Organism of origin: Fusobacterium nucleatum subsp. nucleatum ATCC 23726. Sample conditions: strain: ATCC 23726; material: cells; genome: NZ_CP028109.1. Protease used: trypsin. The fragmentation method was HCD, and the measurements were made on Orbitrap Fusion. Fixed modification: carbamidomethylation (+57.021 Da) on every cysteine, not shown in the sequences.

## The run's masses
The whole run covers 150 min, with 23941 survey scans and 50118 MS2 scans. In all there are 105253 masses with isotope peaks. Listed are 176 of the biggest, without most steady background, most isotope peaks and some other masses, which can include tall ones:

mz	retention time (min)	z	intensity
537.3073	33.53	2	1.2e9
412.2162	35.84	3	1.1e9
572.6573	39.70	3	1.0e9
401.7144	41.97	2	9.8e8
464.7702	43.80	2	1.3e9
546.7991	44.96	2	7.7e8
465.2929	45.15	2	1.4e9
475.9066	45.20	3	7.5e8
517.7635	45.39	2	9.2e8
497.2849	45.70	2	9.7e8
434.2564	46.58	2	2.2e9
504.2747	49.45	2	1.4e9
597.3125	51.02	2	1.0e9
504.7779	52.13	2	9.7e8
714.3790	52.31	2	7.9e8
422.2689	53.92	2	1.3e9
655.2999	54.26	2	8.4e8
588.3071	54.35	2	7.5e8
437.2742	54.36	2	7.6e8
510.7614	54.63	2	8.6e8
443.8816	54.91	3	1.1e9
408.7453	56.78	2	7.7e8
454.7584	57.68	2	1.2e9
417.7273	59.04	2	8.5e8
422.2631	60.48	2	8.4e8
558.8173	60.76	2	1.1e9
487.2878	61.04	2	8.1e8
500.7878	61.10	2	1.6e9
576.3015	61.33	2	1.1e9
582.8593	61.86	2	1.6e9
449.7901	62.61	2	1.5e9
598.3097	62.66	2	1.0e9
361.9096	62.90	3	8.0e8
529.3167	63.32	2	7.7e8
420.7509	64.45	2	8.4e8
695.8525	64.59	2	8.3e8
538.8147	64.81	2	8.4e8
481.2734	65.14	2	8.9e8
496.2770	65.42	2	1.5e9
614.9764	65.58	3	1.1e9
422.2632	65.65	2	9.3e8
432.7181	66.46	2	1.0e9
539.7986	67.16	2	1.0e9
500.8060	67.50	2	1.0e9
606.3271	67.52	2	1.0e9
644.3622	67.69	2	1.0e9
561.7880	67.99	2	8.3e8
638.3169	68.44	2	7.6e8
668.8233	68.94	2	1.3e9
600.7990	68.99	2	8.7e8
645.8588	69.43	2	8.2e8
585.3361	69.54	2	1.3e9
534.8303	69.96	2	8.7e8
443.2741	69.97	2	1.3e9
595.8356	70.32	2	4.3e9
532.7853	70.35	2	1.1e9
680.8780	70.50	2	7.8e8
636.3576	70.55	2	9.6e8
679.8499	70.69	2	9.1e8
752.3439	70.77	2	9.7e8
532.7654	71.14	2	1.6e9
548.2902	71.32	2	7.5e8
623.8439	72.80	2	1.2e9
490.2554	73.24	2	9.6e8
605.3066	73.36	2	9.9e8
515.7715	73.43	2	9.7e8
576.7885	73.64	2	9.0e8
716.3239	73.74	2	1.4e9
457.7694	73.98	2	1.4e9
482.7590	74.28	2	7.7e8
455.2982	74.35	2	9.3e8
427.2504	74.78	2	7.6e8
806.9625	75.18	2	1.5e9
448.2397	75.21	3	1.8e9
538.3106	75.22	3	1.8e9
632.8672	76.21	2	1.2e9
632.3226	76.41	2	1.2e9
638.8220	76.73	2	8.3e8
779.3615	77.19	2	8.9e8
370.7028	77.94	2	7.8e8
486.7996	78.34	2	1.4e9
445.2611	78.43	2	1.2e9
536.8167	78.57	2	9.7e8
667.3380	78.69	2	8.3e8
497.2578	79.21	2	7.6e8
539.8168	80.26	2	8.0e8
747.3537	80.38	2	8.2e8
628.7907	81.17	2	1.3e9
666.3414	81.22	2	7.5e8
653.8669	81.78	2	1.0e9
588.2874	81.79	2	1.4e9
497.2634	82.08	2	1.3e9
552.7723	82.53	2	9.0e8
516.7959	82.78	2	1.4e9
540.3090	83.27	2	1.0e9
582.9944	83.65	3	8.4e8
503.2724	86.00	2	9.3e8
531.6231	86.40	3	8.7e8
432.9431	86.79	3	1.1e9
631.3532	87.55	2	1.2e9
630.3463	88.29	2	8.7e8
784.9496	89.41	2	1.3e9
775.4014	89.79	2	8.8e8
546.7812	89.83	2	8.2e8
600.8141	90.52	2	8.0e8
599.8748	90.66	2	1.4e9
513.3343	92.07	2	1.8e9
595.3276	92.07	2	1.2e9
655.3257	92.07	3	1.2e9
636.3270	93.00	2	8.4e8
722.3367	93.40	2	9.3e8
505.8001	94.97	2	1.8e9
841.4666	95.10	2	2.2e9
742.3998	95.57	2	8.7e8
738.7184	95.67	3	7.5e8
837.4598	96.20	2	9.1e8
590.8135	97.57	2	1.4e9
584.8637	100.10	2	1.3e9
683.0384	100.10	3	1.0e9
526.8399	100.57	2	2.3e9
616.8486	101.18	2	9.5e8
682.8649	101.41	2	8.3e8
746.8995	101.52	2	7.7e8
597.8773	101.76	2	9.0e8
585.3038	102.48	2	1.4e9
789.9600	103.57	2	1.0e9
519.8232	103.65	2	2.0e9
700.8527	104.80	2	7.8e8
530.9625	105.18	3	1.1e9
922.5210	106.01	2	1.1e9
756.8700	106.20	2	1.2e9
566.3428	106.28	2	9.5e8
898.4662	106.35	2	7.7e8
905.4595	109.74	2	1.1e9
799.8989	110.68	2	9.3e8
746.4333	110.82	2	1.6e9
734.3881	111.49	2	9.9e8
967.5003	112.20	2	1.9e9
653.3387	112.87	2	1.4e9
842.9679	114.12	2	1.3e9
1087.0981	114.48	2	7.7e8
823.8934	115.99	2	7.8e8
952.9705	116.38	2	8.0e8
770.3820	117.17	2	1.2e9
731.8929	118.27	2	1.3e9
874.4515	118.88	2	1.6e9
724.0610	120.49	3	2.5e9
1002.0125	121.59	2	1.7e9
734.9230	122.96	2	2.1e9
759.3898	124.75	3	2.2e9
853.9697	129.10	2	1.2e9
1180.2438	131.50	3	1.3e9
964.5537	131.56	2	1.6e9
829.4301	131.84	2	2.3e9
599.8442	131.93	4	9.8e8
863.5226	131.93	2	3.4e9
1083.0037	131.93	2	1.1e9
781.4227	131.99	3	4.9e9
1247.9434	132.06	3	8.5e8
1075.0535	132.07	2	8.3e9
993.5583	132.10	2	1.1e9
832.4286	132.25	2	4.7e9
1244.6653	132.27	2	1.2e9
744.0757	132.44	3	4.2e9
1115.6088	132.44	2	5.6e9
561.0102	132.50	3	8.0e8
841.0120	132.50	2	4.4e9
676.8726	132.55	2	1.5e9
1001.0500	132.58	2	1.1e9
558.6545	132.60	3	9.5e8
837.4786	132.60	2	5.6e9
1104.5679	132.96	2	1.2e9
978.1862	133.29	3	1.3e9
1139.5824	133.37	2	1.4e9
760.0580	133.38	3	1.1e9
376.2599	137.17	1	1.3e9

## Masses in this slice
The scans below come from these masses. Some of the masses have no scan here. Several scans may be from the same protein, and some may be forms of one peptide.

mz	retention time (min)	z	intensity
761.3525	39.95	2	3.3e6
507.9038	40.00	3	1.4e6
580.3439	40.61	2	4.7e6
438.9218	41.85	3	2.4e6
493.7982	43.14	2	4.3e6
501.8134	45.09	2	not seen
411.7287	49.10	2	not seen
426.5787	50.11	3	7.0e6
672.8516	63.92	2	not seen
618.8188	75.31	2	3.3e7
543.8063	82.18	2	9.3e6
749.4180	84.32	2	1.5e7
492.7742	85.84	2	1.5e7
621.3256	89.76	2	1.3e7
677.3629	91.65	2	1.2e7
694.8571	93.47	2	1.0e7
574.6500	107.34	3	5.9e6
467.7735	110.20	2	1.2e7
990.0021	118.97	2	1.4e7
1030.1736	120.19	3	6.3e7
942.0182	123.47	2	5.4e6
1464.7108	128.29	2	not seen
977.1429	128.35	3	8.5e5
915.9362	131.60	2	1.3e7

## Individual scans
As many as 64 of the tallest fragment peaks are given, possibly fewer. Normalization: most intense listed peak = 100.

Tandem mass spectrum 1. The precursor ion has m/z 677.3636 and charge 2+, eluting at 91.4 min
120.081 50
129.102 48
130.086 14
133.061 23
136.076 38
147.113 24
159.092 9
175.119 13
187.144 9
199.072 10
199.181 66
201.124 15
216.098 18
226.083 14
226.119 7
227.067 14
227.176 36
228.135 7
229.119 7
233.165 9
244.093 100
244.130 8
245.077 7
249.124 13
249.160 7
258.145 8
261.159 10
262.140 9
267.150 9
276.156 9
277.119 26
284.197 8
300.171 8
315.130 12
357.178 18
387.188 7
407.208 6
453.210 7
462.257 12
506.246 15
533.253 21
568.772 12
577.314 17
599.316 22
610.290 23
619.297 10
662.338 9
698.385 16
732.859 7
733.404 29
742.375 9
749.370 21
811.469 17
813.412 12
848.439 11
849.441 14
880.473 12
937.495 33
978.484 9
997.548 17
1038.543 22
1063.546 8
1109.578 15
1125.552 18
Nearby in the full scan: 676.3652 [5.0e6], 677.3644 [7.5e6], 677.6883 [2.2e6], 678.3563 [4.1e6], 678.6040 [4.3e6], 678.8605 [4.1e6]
What each peak is: 129.102 [y1-H2O], 130.086 [y1-NH3], 147.113 [y1], 159.092 [imm. W], 216.098 [a2], 226.083 [b2-H2O], 227.067 [b2-NH3], 244.093 [b2], 244.130 [y2-H2O], 262.140 [y2], 357.178 [b3], 453.210 [int HSID], 462.257 [y4], 599.316 [y5], 698.385 [y6], 811.469 [y7], 997.548 [y8]
Match: DQLWLVHSIDK
Estimated probability: 0.50
Other contenders: DQLWIVHSIDK, probability 0.50
Probable co-eluting peptide: ILFEVSGVTEEK/2 at m/z 675.86, with 227.176 [b2], 276.156 [y2], 506.246 [y4], 662.338 [y6], 749.370 [y7], 848.439 [y8]

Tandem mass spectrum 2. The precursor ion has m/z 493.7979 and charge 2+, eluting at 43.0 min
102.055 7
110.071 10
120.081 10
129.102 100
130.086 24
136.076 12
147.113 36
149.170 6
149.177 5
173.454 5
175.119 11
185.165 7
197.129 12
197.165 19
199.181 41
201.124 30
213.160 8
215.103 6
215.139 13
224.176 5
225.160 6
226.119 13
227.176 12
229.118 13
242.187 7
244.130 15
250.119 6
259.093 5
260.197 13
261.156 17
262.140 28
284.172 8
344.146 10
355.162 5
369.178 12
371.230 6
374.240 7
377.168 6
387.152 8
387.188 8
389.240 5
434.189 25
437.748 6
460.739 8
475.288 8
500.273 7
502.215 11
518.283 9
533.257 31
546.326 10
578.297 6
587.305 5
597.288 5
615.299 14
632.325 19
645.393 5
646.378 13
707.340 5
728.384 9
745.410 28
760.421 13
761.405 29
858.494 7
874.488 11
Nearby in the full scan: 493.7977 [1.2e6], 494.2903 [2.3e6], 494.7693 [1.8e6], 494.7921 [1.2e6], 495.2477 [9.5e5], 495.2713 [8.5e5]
What each peak is: 129.102 [y1-H2O], 130.086 [y1-NH3], 147.113 [y1], 224.176 [b2-H2O], 225.160 [b2-NH3], 242.187 [b2], 244.130 [y2-H2O], 262.140 [y2], 377.168 [y3], 387.152 [int VGDD], 434.189 [y4], 533.257 [y5], 615.299 [y6-NH3], 632.325 [y6], 728.384 [y7-NH3], 745.410 [y7], 858.494 [y8]
Match: KIIVVGDDK
Estimated probability: 0.99
Other contenders: -
Probable co-eluting peptide: VEDVATINK/2 at m/z 494.77, with 229.118 [b2], 261.156 [y2], 344.146 [b3], 374.240 [y3], 475.288 [y4], 546.326 [y5], 645.393 [y6], 760.421 [y7]

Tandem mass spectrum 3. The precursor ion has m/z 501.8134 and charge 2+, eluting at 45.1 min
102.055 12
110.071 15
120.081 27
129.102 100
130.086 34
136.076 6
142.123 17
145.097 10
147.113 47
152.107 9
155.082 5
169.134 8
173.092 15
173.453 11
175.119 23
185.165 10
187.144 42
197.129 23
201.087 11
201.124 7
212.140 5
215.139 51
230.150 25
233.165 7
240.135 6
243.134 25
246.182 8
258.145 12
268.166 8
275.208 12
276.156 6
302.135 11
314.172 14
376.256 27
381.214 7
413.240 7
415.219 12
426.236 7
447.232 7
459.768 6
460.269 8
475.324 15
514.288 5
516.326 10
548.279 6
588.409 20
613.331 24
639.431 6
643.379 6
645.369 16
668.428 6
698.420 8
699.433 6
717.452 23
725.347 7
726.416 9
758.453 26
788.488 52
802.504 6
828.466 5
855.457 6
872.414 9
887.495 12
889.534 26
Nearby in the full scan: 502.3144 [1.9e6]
What each peak is: 102.055 [imm. E], 129.102 [y1-H2O], 130.086 [y1-NH3], 147.113 [y1], 187.144 [a2], 197.129 [b2-H2O], 215.139 [b2], 268.166 [b3-H2O], 275.208 [y2], 302.135 [int TAE], 314.172 [int AEL], 376.256 [y3], 413.240 [int AELV], 415.219 [b4], 475.324 [y4], 588.409 [y5], 717.452 [y6], 788.488 [y7], 889.534 [y8]
Match: LTAELVTKK
Estimated probability: 0.99
Other contenders: -

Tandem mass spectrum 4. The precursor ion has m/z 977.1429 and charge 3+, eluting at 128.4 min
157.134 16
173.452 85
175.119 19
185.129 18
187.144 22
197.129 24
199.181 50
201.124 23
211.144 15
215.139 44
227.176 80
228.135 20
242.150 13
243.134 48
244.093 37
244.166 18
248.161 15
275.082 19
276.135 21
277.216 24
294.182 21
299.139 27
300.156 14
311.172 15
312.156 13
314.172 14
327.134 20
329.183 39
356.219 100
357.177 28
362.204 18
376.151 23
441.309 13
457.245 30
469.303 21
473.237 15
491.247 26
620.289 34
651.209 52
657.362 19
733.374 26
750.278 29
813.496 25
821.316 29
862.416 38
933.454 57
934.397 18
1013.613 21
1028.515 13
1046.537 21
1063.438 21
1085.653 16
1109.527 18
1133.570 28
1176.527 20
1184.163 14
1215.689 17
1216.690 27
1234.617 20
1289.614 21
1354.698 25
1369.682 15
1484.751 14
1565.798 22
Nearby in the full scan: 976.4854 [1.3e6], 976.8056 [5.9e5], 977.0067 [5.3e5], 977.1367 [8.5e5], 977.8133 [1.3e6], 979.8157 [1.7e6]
What each peak is: 199.181 [a2], 227.176 [b2], 248.161 [y2], 314.172 [int ALE], 356.219 [b3], 362.204 [y3], 376.151 [int PYD], 441.309 [a4], 469.303 [b4], 473.237 [y4-H2O], 491.247 [y4], 620.289 [y5], 651.209 [int PYDCD], 733.374 [y6], 750.278 [int PYDCDV], 862.416 [y7], 933.454 [y8], 1046.537 [y9], 1133.570 [y10], 1234.617 [y11], 1289.614 [b11]
Match: ILEIPYDCDVALEYTSLAELEENTK with an M+1 precursor
Estimated probability: 0.99
Other contenders: -

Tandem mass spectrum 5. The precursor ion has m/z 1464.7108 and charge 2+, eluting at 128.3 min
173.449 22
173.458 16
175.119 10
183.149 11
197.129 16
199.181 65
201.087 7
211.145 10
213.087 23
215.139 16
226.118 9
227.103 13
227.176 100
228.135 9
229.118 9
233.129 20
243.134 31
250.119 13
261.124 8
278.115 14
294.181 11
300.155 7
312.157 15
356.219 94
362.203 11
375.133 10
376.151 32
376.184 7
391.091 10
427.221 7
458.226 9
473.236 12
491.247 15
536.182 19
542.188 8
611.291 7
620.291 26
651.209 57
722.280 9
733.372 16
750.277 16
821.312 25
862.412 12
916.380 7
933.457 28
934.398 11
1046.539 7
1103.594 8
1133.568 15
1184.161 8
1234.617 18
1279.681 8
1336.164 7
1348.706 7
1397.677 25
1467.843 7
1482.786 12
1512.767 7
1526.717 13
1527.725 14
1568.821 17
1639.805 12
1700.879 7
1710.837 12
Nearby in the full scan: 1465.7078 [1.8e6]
What each peak is: 183.149 [int IP-CO], 199.181 [a2], 201.087 [int AE], 211.145 [int IP], 215.139 [int LE-CO], 227.176 [b2], 233.129 [int PY-CO], 243.134 [int LE], 261.124 [int PY], 356.219 [b3], 362.203 [y3], 375.133 [int CDV], 376.151 [int PYD], 391.091 [int DCD], 473.236 [y4-H2O], 491.247 [y4], 536.182 [int PYDC], 620.291 [y5], 651.209 [int PYDCD], 733.372 [y6], 750.277 [int PYDCDV], 862.412 [y7], 933.457 [y8], 1046.539 [y9], 1133.568 [y10], 1234.617 [y11], 1397.677 [y12], 1526.717 [y13], 1527.725 [y13 iso1], 1639.805 [y14], 1710.837 [y15]
Match: ILEIPYDCDVALEYTSLAELEENTK
Estimated probability: 0.99
Other contenders: -

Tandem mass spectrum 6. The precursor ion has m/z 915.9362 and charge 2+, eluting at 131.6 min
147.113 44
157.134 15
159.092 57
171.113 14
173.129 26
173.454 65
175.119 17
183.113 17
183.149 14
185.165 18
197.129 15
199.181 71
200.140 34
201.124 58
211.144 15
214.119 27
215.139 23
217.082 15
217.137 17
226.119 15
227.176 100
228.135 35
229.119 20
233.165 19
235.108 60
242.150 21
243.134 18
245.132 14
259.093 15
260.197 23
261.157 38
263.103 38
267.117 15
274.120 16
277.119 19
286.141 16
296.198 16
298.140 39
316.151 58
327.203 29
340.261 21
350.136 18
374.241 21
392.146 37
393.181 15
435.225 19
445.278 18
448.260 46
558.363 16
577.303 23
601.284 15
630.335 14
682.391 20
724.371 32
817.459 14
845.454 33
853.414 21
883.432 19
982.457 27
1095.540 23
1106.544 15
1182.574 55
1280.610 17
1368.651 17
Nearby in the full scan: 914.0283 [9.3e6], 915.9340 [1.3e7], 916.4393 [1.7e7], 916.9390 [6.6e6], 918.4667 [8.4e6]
What each peak is: 147.113 [y1], 159.092 [imm. W], 173.129 [a2], 183.113 [b2-H2O], 201.124 [b2], 260.197 [y2], 298.140 [b3-H2O], 316.151 [b3], 350.136 [int SDF], 448.260 [y4], 577.303 [y5], 724.371 [y6], 853.414 [y7], 982.457 [y8], 1095.540 [y9], 1182.574 [y10], 1368.651 [y11]
Match: ISDFWSLEEFEGMLK
Estimated probability: 0.99
Other contenders: -

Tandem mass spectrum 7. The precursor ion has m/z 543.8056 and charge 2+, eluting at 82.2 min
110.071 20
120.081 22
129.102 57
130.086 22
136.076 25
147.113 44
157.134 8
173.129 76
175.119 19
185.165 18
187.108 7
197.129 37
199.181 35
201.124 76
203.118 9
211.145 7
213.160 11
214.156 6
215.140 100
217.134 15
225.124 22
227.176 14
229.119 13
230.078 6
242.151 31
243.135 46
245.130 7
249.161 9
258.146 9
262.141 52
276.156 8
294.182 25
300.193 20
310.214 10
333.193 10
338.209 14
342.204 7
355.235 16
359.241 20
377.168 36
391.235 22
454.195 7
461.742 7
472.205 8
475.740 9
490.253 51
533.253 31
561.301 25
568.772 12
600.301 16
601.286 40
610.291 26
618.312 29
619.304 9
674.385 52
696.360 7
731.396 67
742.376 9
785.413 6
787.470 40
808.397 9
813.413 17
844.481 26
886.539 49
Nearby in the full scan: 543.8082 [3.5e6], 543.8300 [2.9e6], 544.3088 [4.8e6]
What each peak is: 129.102 [y1-H2O], 130.086 [y1-NH3], 147.113 [y1], 215.140 [a2], 225.124 [b2-H2O], 243.135 [b2], 262.141 [y2], 338.209 [b3-H2O], 355.235 [int ILQ], 377.168 [y3], 472.205 [int QLDD], 490.253 [y4], 600.301 [y5-H2O], 601.286 [y5-NH3], 618.312 [y5], 731.396 [y6], 844.481 [y7]
Match: ELILQLDDK
Estimated probability: 0.50
Other contenders: ELIIQLDDK, probability 0.50

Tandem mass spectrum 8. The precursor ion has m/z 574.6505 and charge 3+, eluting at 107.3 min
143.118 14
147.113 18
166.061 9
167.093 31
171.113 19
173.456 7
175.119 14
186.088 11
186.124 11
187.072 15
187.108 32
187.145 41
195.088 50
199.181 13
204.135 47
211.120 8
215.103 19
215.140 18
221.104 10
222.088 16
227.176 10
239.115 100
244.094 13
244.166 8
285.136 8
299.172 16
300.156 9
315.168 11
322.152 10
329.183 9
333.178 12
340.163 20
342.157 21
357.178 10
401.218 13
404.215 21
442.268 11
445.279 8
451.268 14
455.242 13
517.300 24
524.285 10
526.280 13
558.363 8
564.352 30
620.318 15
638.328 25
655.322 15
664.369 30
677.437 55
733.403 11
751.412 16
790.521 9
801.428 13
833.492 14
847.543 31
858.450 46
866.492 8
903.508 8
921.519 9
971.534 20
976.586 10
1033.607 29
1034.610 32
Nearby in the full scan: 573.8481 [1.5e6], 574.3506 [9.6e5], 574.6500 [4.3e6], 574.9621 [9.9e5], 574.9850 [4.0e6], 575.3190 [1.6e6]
What each peak is: 143.118 [int LG-CO], 147.113 [y1], 167.093 [y3 2+], 171.113 [int LG], 186.088 [int AN], 186.124 [y2-H2O], 187.072 [int EG], 187.108 [y2-NH3], 187.145 [int TI-CO], 195.088 [int GH], 199.181 [int LL-CO], 204.135 [y2], 211.120 [a2], 215.140 [int TI], 221.104 [b2-H2O], 227.176 [int LL], 239.115 [b2], 285.136 [int HF], 299.172 [int IAN], 315.168 [y3-H2O], 322.152 [b3-H2O], 333.178 [y3], 340.163 [b3], 342.157 [int GHF], 401.218 [y7 2+], 404.215 [y4], 455.242 [int LGHF], 517.300 [y5], 524.285 [b5], 620.318 [b6-H2O], 638.328 [b6], 664.369 [y6], 733.403 [b7-H2O], 751.412 [b7], 801.428 [y7], 858.450 [y8], 903.508 [b9-H2O], 921.519 [b9], 971.534 [y9]
Match: THTIANLLGHFLAEGK
Estimated probability: 0.99
Other contenders: -

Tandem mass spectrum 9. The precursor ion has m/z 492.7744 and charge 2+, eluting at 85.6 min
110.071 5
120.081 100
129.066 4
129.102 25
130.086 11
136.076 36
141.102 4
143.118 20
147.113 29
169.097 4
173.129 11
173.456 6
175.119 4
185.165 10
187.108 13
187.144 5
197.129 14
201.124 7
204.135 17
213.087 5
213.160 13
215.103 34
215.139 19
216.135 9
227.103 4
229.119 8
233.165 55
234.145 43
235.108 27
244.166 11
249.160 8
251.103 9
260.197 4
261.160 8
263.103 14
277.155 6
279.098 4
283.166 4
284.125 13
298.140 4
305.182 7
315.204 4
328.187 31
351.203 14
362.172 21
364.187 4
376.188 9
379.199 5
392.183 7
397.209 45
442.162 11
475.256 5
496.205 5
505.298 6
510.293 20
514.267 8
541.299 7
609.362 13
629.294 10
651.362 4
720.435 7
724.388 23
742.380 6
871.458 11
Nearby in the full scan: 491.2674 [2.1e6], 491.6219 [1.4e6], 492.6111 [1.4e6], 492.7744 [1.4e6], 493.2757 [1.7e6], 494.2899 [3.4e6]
What each peak is: 120.081 [imm. F], 129.102 [y1-H2O], 130.086 [y1-NH3], 136.076 [imm. Y], 147.113 [y1], 185.165 [int VL-CO], 187.108 [int DV-CO], 213.160 [int VL], 215.103 [int DV], 216.135 [y2-H2O], 233.165 [a2], 234.145 [y2], 235.108 [int FD-CO], 249.160 [int LY-CO], 251.103 [int YS], 261.160 [b2], 263.103 [int FD], 277.155 [int LY], 305.182 [y5 2+], 328.187 [int DVL], 362.172 [int FDV], 364.187 [int LYS], 376.188 [b3], 379.199 [y3-H2O], 397.209 [y3], 475.256 [b4], 510.293 [y4], 609.362 [y5], 724.388 [y6], 871.458 [y7]
Match: LFDVLYSK
Estimated probability: 0.99
Other contenders: -

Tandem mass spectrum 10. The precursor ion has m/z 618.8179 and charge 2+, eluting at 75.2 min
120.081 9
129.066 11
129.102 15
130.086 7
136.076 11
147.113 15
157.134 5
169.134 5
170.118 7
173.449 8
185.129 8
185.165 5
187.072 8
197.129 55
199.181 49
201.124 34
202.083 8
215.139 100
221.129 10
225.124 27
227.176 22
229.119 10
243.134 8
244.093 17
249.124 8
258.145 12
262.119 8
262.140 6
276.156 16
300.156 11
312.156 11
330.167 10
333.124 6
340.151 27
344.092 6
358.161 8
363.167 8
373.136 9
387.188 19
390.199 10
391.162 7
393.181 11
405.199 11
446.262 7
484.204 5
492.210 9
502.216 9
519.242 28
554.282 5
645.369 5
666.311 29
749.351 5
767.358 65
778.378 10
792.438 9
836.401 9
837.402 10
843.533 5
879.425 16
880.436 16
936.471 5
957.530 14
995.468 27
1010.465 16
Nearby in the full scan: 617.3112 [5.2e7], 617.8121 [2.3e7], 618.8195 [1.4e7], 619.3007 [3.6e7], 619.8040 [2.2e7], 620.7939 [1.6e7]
What each peak is: 129.102 [y1-H2O], 130.086 [y1-NH3], 147.113 [y1], 199.181 [a2], 227.176 [b2], 262.140 [y2], 393.181 [y3], 778.378 [y7], 879.425 [y8], 880.436 [y8 iso1], 1010.465 [y9]
Match: LLMTGNTLMDK
Estimated probability: 0.99
Other contenders: -
Probable co-eluting peptide: EIDITFNEEK/2 at m/z 619.30, with 243.134 [b2], 276.156 [y2], 358.161 [b3], 405.199 [y3], 519.242 [y4], 666.311 [y5], 767.358 [y6], 995.468 [y8]

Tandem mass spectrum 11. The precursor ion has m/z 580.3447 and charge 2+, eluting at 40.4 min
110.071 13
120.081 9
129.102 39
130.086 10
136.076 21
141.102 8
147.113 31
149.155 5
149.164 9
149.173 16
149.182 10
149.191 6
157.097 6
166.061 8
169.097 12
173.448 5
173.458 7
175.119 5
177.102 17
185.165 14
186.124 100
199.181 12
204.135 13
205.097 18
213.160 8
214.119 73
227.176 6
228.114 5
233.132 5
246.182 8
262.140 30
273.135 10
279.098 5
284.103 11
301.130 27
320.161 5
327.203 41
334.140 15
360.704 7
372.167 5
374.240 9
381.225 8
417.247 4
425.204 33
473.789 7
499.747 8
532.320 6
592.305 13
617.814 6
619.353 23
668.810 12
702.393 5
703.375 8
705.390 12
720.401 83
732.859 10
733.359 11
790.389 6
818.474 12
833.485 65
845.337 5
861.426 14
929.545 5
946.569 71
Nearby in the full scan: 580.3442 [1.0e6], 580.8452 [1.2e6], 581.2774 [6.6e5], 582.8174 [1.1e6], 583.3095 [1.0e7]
What each peak is: 129.102 [y1-H2O], 130.086 [y1-NH3], 147.113 [y1], 185.165 [int VL-CO], 186.124 [a2], 199.181 [int LI-CO], 213.160 [int VL], 214.119 [b2], 227.176 [int LI], 327.203 [b3], 360.704 [y6 2+], 417.247 [y7 2+], 473.789 [y8 2+], 532.320 [y4], 619.353 [y5], 702.393 [y6-H2O], 703.375 [y6-NH3], 720.401 [y6], 833.485 [y7], 929.545 [y8-NH3], 946.569 [y8]
Match: NVLITSQTRK
Estimated probability: 0.99
Other contenders: -

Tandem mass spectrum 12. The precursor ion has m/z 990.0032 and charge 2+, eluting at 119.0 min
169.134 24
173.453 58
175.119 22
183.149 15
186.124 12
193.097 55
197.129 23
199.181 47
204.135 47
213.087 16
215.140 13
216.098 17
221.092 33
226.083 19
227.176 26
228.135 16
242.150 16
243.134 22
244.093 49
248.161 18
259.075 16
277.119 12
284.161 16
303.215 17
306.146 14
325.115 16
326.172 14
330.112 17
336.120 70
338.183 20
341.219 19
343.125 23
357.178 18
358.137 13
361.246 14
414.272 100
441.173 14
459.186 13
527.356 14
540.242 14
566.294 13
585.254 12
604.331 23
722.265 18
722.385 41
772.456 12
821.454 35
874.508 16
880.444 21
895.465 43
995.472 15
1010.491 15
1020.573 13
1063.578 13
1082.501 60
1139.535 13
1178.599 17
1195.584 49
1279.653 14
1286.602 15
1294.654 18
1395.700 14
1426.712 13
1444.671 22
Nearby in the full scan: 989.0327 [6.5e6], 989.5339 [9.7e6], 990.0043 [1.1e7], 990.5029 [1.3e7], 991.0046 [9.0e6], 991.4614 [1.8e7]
What each peak is: 199.181 [a2], 227.176 [b2], 248.161 [y2], 341.219 [b3], 357.178 [int INE], 358.137 [int NEN], 361.246 [y3], 459.186 [int NENT], 566.294 [b5-H2O], 604.331 [y5], 880.444 [y7], 995.472 [y8], 1082.501 [y9], 1195.584 [y10], 1294.654 [y11], 1395.700 [y12]
Match: IINENTVISDFENEITK
Estimated probability: 0.99
Other contenders: -

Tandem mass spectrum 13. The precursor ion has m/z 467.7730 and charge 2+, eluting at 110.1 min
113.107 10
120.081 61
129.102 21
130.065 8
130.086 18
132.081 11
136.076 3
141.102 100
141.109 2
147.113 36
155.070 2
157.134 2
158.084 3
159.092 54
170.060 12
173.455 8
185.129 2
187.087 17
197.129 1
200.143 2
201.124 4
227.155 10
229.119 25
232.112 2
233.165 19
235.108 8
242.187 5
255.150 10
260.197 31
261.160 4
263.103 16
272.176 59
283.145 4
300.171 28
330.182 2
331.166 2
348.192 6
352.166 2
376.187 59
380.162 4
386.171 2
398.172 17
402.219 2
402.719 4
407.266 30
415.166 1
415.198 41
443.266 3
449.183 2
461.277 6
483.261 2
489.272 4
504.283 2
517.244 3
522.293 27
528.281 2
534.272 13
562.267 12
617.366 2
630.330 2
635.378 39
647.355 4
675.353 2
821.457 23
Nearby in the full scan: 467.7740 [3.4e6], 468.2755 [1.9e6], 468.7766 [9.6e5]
What each peak is: 120.081 [imm. F], 129.102 [y1-H2O], 130.086 [y1-NH3], 147.113 [y1], 159.092 [imm. W], 201.124 [int LD-CO], 229.119 [int LD], 233.165 [int FI-CO], 235.108 [int DF-CO], 242.187 [y2-H2O], 260.197 [y2], 261.160 [int FI], 263.103 [int DF], 272.176 [a2], 300.171 [b2], 376.187 [int LDF], 402.719 [y6-NH3 2+], 407.266 [y3], 415.198 [int WLD], 489.272 [int LDFI], 504.283 [y4-H2O], 522.293 [y4], 528.281 [b4], 562.267 [int WLDF], 617.366 [y5-H2O], 635.378 [y5], 647.355 [a5], 675.353 [b5], 821.457 [y6]
Match: IWLDFIK
Estimated probability: 0.99
Other contenders: -

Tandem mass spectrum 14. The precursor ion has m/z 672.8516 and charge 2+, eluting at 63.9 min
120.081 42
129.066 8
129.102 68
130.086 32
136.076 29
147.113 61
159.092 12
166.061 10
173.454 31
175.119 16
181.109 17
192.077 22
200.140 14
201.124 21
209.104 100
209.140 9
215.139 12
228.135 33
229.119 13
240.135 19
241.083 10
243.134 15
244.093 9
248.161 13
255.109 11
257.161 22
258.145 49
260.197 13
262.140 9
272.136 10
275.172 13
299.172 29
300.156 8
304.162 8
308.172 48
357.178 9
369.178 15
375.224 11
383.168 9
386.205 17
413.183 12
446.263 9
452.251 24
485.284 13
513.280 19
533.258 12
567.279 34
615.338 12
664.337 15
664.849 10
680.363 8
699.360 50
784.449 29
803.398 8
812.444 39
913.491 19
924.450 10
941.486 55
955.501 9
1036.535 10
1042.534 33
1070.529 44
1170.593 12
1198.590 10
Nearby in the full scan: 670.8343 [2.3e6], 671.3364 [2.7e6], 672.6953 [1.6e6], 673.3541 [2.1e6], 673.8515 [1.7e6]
What each peak is: 129.102 [y1-H2O], 130.086 [y1-NH3], 147.113 [y1], 159.092 [imm. W], 255.109 [b2-NH3], 257.161 [y2-H2O], 258.145 [y2-NH3], 272.136 [b2], 275.172 [y2], 383.168 [b3-NH3], 386.205 [y3-H2O], 485.284 [a4], 513.280 [b4], 533.258 [y4], 615.338 [y9 2+], 664.337 [parent-NH3 2+], 699.360 [b5], 784.449 [a6], 812.444 [b6], 913.491 [a7], 941.486 [b7], 1042.534 [a8], 1070.529 [b8], 1170.593 [a9], 1198.590 [b9]
Match: DRQLWIEEQK
Estimated probability: 0.99
Other contenders: -

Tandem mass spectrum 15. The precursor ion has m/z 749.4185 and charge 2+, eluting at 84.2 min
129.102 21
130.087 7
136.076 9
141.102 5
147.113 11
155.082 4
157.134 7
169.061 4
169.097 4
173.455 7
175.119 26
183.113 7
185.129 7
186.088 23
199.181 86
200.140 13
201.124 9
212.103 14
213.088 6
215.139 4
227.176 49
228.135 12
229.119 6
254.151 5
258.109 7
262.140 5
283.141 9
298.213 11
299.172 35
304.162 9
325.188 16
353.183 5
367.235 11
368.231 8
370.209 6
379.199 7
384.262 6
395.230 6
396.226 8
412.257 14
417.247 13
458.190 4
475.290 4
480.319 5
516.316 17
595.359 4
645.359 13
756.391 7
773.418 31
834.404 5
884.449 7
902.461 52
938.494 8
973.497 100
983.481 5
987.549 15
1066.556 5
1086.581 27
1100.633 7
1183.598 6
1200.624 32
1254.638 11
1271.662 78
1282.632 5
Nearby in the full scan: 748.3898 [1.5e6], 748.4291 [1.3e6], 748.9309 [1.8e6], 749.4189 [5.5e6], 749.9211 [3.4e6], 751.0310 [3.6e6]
What each peak is: 157.134 [int IA-CO], 175.119 [y1], 185.129 [int IA], 186.088 [int AN], 199.181 [a2], 200.140 [int NL-CO], 201.124 [int EV-CO], 227.176 [b2], 228.135 [int NL], 229.119 [int EV], 258.109 [int EQ], 298.213 [b3], 299.172 [int IAN], 304.162 [y2], 370.209 [int ANLA], 384.262 [a4], 395.230 [b4-NH3], 412.257 [b4], 417.247 [y3], 458.190 [int AEQE], 516.316 [y4], 645.359 [y5], 756.391 [y6-NH3], 773.418 [y6], 884.449 [y7-H2O], 902.461 [y7], 973.497 [y8], 1086.581 [y9], 1183.598 [y10-NH3], 1200.624 [y10], 1254.638 [y11-NH3], 1271.662 [y11]
Match: IIANLAEQEVLER
Estimated probability: 0.99
Other contenders: -
Probable co-eluting peptide: APNLLGLNIDEAKK/2 at m/z 748.43, with 147.113 [y1], 169.097 [b2], 283.141 [b3], 396.226 [b4], 475.290 [y4], 987.549 [y9], 1100.633 [y10]

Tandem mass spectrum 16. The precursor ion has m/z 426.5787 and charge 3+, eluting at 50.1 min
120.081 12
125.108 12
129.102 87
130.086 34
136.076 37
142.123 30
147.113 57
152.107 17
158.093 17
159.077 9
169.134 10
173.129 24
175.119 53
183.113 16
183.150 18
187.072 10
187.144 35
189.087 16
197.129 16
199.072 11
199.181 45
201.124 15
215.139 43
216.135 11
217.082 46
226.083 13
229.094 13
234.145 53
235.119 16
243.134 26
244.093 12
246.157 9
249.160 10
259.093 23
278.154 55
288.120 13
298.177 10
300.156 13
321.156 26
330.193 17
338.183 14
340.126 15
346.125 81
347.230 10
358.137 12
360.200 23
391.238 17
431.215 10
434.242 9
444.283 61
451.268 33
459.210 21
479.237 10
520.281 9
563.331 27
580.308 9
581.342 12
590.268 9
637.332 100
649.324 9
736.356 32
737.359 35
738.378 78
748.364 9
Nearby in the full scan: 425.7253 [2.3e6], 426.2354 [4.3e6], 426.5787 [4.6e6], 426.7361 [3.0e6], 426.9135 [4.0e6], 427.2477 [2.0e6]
What each peak is: 129.102 [y1-H2O], 130.086 [y1-NH3], 147.113 [y1], 199.181 [a2], 216.135 [y2-H2O], 234.145 [y2], 347.230 [y3], 444.283 [y4], 563.331 [y5-H2O], 581.342 [y5]
Match: IIENNIHPISK
Estimated probability: 0.99
Other contenders: -

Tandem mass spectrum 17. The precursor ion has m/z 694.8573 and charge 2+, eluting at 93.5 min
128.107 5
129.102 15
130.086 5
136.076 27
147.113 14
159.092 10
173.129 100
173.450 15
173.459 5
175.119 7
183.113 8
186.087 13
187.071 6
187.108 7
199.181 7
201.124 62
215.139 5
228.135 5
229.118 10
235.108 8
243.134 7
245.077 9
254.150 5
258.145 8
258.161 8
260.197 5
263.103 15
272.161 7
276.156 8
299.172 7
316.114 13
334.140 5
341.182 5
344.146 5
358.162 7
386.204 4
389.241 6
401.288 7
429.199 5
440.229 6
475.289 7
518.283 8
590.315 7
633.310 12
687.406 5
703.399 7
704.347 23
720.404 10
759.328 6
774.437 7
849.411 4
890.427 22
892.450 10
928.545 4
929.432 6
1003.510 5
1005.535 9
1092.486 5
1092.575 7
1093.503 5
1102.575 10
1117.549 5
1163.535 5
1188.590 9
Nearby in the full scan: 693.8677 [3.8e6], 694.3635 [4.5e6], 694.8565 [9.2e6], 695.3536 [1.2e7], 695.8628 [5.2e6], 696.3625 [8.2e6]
What each peak is: 129.102 [y1-H2O], 130.086 [y1-NH3], 147.113 [y1], 159.092 [imm. W], 173.129 [a2], 183.113 [b2-H2O], 186.087 [int AN], 187.071 [int AD], 201.124 [b2], 215.139 [int EL-CO], 228.135 [int NL], 243.134 [int EL], 245.077 [int DE], 254.150 [b3-H2O], 258.145 [y2-H2O], 272.161 [b3], 276.156 [y2], 299.172 [int ANL], 316.114 [int ADE], 358.162 [int DEL], 386.204 [b4], 389.241 [y3], 429.199 [int ADEL], 518.283 [y4], 633.310 [y5], 704.347 [y6], 890.427 [y7], 1003.510 [y8], 1117.549 [y9], 1188.590 [y10]
Match: TVANLWADELEK
Estimated probability: 0.99
Other contenders: -
Probable co-eluting peptide: YGITREEQDAFALDSQLK/3 at m/z 695.35, with 260.197 [y2], 475.289 [y4], 590.315 [y5], 703.399 [y6], 774.437 [y7], 849.411 [b7], 1163.535 [b10]

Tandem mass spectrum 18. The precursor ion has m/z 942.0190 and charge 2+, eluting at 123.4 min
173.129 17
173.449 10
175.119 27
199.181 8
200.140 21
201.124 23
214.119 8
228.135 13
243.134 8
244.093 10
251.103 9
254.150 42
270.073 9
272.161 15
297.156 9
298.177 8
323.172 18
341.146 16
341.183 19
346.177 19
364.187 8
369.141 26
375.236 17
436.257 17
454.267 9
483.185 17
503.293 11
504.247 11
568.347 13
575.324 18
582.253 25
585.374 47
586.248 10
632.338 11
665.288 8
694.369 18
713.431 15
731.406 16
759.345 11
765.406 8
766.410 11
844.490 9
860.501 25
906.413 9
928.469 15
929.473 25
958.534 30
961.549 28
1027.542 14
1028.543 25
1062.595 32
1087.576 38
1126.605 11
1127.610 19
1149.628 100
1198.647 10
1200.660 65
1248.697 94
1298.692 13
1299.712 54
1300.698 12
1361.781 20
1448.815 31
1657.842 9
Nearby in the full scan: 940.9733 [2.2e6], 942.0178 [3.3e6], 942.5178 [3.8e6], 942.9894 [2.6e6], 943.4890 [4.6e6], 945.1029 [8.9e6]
What each peak is: 173.129 [int SL-CO], 175.119 [y1], 201.124 [int SL], 251.103 [int YS], 254.150 [b3-H2O], 272.161 [b3], 298.177 [int PIS], 346.177 [int SLY-H2O], 364.187 [int SLY], 375.236 [y3], 504.247 [b5-H2O], 568.347 [y5-NH3], 575.324 [y10 2+], 585.374 [y5], 713.431 [y6], 860.501 [y7], 961.549 [y8], 1062.595 [y9], 1149.628 [y10], 1248.697 [y11], 1361.781 [y12], 1448.815 [y13]
Match: ASLYSIVSTTFQPISLR
Estimated probability: 0.99
Other contenders: -

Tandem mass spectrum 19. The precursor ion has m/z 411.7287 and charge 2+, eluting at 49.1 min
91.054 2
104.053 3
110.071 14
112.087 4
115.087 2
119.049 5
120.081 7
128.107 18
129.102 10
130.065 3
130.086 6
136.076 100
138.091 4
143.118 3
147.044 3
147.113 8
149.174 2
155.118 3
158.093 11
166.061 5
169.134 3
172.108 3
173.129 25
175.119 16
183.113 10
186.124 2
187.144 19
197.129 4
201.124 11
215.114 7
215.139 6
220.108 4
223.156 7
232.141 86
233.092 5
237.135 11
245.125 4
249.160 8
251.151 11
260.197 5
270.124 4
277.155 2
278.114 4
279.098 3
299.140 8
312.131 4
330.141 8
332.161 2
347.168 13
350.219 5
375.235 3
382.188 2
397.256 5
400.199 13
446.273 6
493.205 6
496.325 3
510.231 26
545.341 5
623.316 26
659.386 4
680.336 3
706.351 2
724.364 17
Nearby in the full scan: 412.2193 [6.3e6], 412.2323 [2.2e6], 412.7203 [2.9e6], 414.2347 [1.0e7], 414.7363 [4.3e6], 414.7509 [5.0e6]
What each peak is: 112.087 [imm. R-NH3], 136.076 [imm. Y], 158.093 [y1-NH3], 175.119 [y1], 245.125 [y2-NH3], 278.114 [b2], 375.235 [y3], 446.273 [y4], 545.341 [y5], 659.386 [y6]
Match: YNVAISR
Estimated probability: 0.99
Other contenders: -
Probable co-eluting peptide: VTLYDGR/2 at m/z 412.22, with 201.124 [b2], 232.141 [y2], 347.168 [y3], 510.231 [y4], 623.316 [y5], 724.364 [y6]

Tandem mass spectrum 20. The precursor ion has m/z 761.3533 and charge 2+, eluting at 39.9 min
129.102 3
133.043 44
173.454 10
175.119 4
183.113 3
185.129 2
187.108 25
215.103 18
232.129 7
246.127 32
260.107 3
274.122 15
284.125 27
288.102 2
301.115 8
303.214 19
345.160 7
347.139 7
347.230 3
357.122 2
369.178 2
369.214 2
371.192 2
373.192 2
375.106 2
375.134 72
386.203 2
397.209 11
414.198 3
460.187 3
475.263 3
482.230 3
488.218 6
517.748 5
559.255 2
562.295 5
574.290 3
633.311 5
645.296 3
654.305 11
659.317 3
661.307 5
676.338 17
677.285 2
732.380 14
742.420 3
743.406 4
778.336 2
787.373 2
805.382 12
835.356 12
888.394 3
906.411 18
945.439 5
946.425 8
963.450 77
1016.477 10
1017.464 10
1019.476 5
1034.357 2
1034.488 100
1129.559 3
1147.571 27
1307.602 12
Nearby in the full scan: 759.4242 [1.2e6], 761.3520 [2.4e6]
What each peak is: 129.102 [y1-H2O], 133.043 [imm. C(cam)], 185.129 [int IA], 187.108 [a2], 215.103 [b2], 246.127 [int CI-CO], 260.107 [int VC], 274.122 [int CI], 303.214 [y2], 345.160 [int CIA], 347.139 [a3], 357.122 [b3-H2O], 373.192 [int VCI], 375.134 [b3], 475.263 [y4], 482.230 [y9 2+], 488.218 [b4], 517.748 [y10 2+], 559.255 [b5], 562.295 [y5], 574.290 [y11 2+], 645.296 [y12-H2O 2+], 654.305 [y12 2+], 659.317 [y6-NH3], 676.338 [y6], 787.373 [y7-H2O], 805.382 [y7], 945.439 [y9-H2O], 946.425 [y9-NH3], 963.450 [y9], 1016.477 [y10-H2O], 1017.464 [y10-NH3], 1034.488 [y10], 1129.559 [y11-H2O], 1147.571 [y11], 1307.602 [y12]
Match: DVCIAGTENSGDRK
Estimated probability: 0.99
Other contenders: -

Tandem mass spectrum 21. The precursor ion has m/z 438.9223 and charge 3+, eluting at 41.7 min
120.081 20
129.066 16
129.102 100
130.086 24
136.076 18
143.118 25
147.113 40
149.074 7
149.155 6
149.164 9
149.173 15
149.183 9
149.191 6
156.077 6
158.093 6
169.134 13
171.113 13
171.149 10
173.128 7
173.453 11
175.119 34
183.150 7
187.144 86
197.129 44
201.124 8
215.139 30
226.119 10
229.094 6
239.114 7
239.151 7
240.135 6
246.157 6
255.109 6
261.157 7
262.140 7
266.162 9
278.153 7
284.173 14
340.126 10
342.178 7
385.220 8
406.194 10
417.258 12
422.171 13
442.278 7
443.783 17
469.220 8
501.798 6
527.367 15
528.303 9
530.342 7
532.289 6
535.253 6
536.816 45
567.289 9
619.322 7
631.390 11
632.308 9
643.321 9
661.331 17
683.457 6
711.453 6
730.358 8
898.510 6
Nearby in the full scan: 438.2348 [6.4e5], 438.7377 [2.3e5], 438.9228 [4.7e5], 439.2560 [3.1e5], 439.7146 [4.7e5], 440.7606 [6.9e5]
What each peak is: 158.093 [y1-NH3], 175.119 [y1], 215.139 [a2], 417.258 [y3], 443.783 [y7 2+], 528.303 [y9-NH3 2+], 530.342 [y4], 536.816 [y9 2+], 567.289 [b5-H2O], 631.390 [y5]
Match: EIADRVTINKR
Estimated probability: 0.99
Other contenders: -

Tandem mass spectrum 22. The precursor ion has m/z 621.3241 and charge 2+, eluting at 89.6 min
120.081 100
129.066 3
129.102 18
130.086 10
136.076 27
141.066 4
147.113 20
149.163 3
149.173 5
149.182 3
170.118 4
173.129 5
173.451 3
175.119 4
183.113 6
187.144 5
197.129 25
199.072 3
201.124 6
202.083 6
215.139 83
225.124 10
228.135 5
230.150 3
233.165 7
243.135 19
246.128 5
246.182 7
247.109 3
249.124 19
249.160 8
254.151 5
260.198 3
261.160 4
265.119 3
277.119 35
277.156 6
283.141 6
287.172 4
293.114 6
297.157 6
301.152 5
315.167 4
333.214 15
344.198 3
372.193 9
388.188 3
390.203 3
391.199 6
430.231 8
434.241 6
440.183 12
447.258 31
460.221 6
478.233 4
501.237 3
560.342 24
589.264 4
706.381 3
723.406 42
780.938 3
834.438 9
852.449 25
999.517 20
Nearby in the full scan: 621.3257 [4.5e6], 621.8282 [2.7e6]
What each peak is: 120.081 [imm. F], 129.102 [y1-H2O], 130.086 [y1-NH3], 136.076 [imm. Y], 147.113 [y1], 202.083 [int NS], 215.139 [a2], 225.124 [b2-H2O], 228.135 [int IN], 233.165 [int LF-CO], 243.135 [b2], 246.182 [y2], 249.124 [int FE-CO], 249.160 [int YI-CO], 261.160 [int LF], 265.119 [int EY-CO], 277.119 [int FE], 277.156 [int YI], 283.141 [int NSV-H2O], 293.114 [int EY], 297.157 [int INS-H2O], 301.152 [int NSV], 315.167 [int INS], 333.214 [y3], 372.193 [b3-H2O], 390.203 [b3], 391.199 [int YIN], 430.231 [y4-NH3], 440.183 [int FEY], 447.258 [y4], 478.233 [int YINS], 501.237 [b4-H2O], 560.342 [y5], 706.381 [y6-NH3], 723.406 [y6], 834.438 [y7-H2O], 852.449 [y7], 999.517 [y8]
Match: ELFEYINSVK
Estimated probability: 0.99
Other contenders: -

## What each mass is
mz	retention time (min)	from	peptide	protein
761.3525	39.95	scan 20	DVCIAGTENSGDRK	Disulfide isomerase (D5R9Z1)
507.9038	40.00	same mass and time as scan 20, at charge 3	DVCIAGTENSGDRK	Disulfide isomerase (D5R9Z1)
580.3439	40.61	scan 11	NVLITSQTRK	Disulfide isomerase (D5R9Z1)
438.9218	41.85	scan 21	EIADRVTINKR	Disulfide isomerase (D5R9Z1)
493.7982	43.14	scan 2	KIIVVGDDK	Disulfide isomerase (D5R9Z1)
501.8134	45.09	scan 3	LTAELVTKK	Disulfide isomerase (D5R9Z1)
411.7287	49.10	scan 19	YNVAISR	Disulfide isomerase (D5R9Z1)
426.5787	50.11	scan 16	IIENNIHPISK	Disulfide isomerase (D5R9Z1)
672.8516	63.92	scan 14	DRQLWIEEQK	Disulfide isomerase (D5R9Z1)
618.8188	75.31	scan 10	LLMTGNTLMDK	Disulfide isomerase (D5R9Z1)
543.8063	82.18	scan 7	ELILQLDDK (I or L uncertain)	Disulfide isomerase (D5R9Z1)
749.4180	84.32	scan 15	IIANLAEQEVLER	Disulfide isomerase (D5R9Z1)
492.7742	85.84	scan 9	LFDVLYSK	Disulfide isomerase (D5R9Z1)
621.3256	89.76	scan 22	ELFEYINSVK	Disulfide isomerase (D5R9Z1)
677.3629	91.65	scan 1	DQLWLVHSIDK (I or L uncertain)	Disulfide isomerase (D5R9Z1)
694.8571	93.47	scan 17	TVANLWADELEK	Disulfide isomerase (D5R9Z1)
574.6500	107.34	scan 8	THTIANLLGHFLAEGK	Disulfide isomerase (D5R9Z1)
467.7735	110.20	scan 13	IWLDFIK	Disulfide isomerase (D5R9Z1)
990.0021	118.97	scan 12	IINENTVISDFENEITK	Disulfide isomerase (D5R9Z1)
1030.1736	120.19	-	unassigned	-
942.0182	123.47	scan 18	ASLYSIVSTTFQPISLR	Disulfide isomerase (D5R9Z1)
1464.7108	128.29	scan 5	ILEIPYDCDVALEYTSLAELEENTK	Disulfide isomerase (D5R9Z1)
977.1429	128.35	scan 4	ILEIPYDCDVALEYTSLAELEENTK with an M+1 precursor	Disulfide isomerase (D5R9Z1)
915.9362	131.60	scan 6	ISDFWSLEEFEGMLK	Disulfide isomerase (D5R9Z1)

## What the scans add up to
- Scans 1, 2, 3, 4, 5, 6, 7, 8, 9, 10, 11, 12, 13, 14, 15, 16, 17, 18, 19, 20, 21 and 22: 21 peptides of Disulfide isomerase (HMPREF0397_0026, D5R9Z1). These scans cover residues 128-137, 145-152, 237-247, 373-398, 550-564, 625-645, 704-739, 744-754, 905-916, 964-972, 1074-1082, 1118-1134, 1289-1295, 1298-1308, 1319-1328, 1335-1351, 1398-1410 and 1433-1441 of its 1475 residues.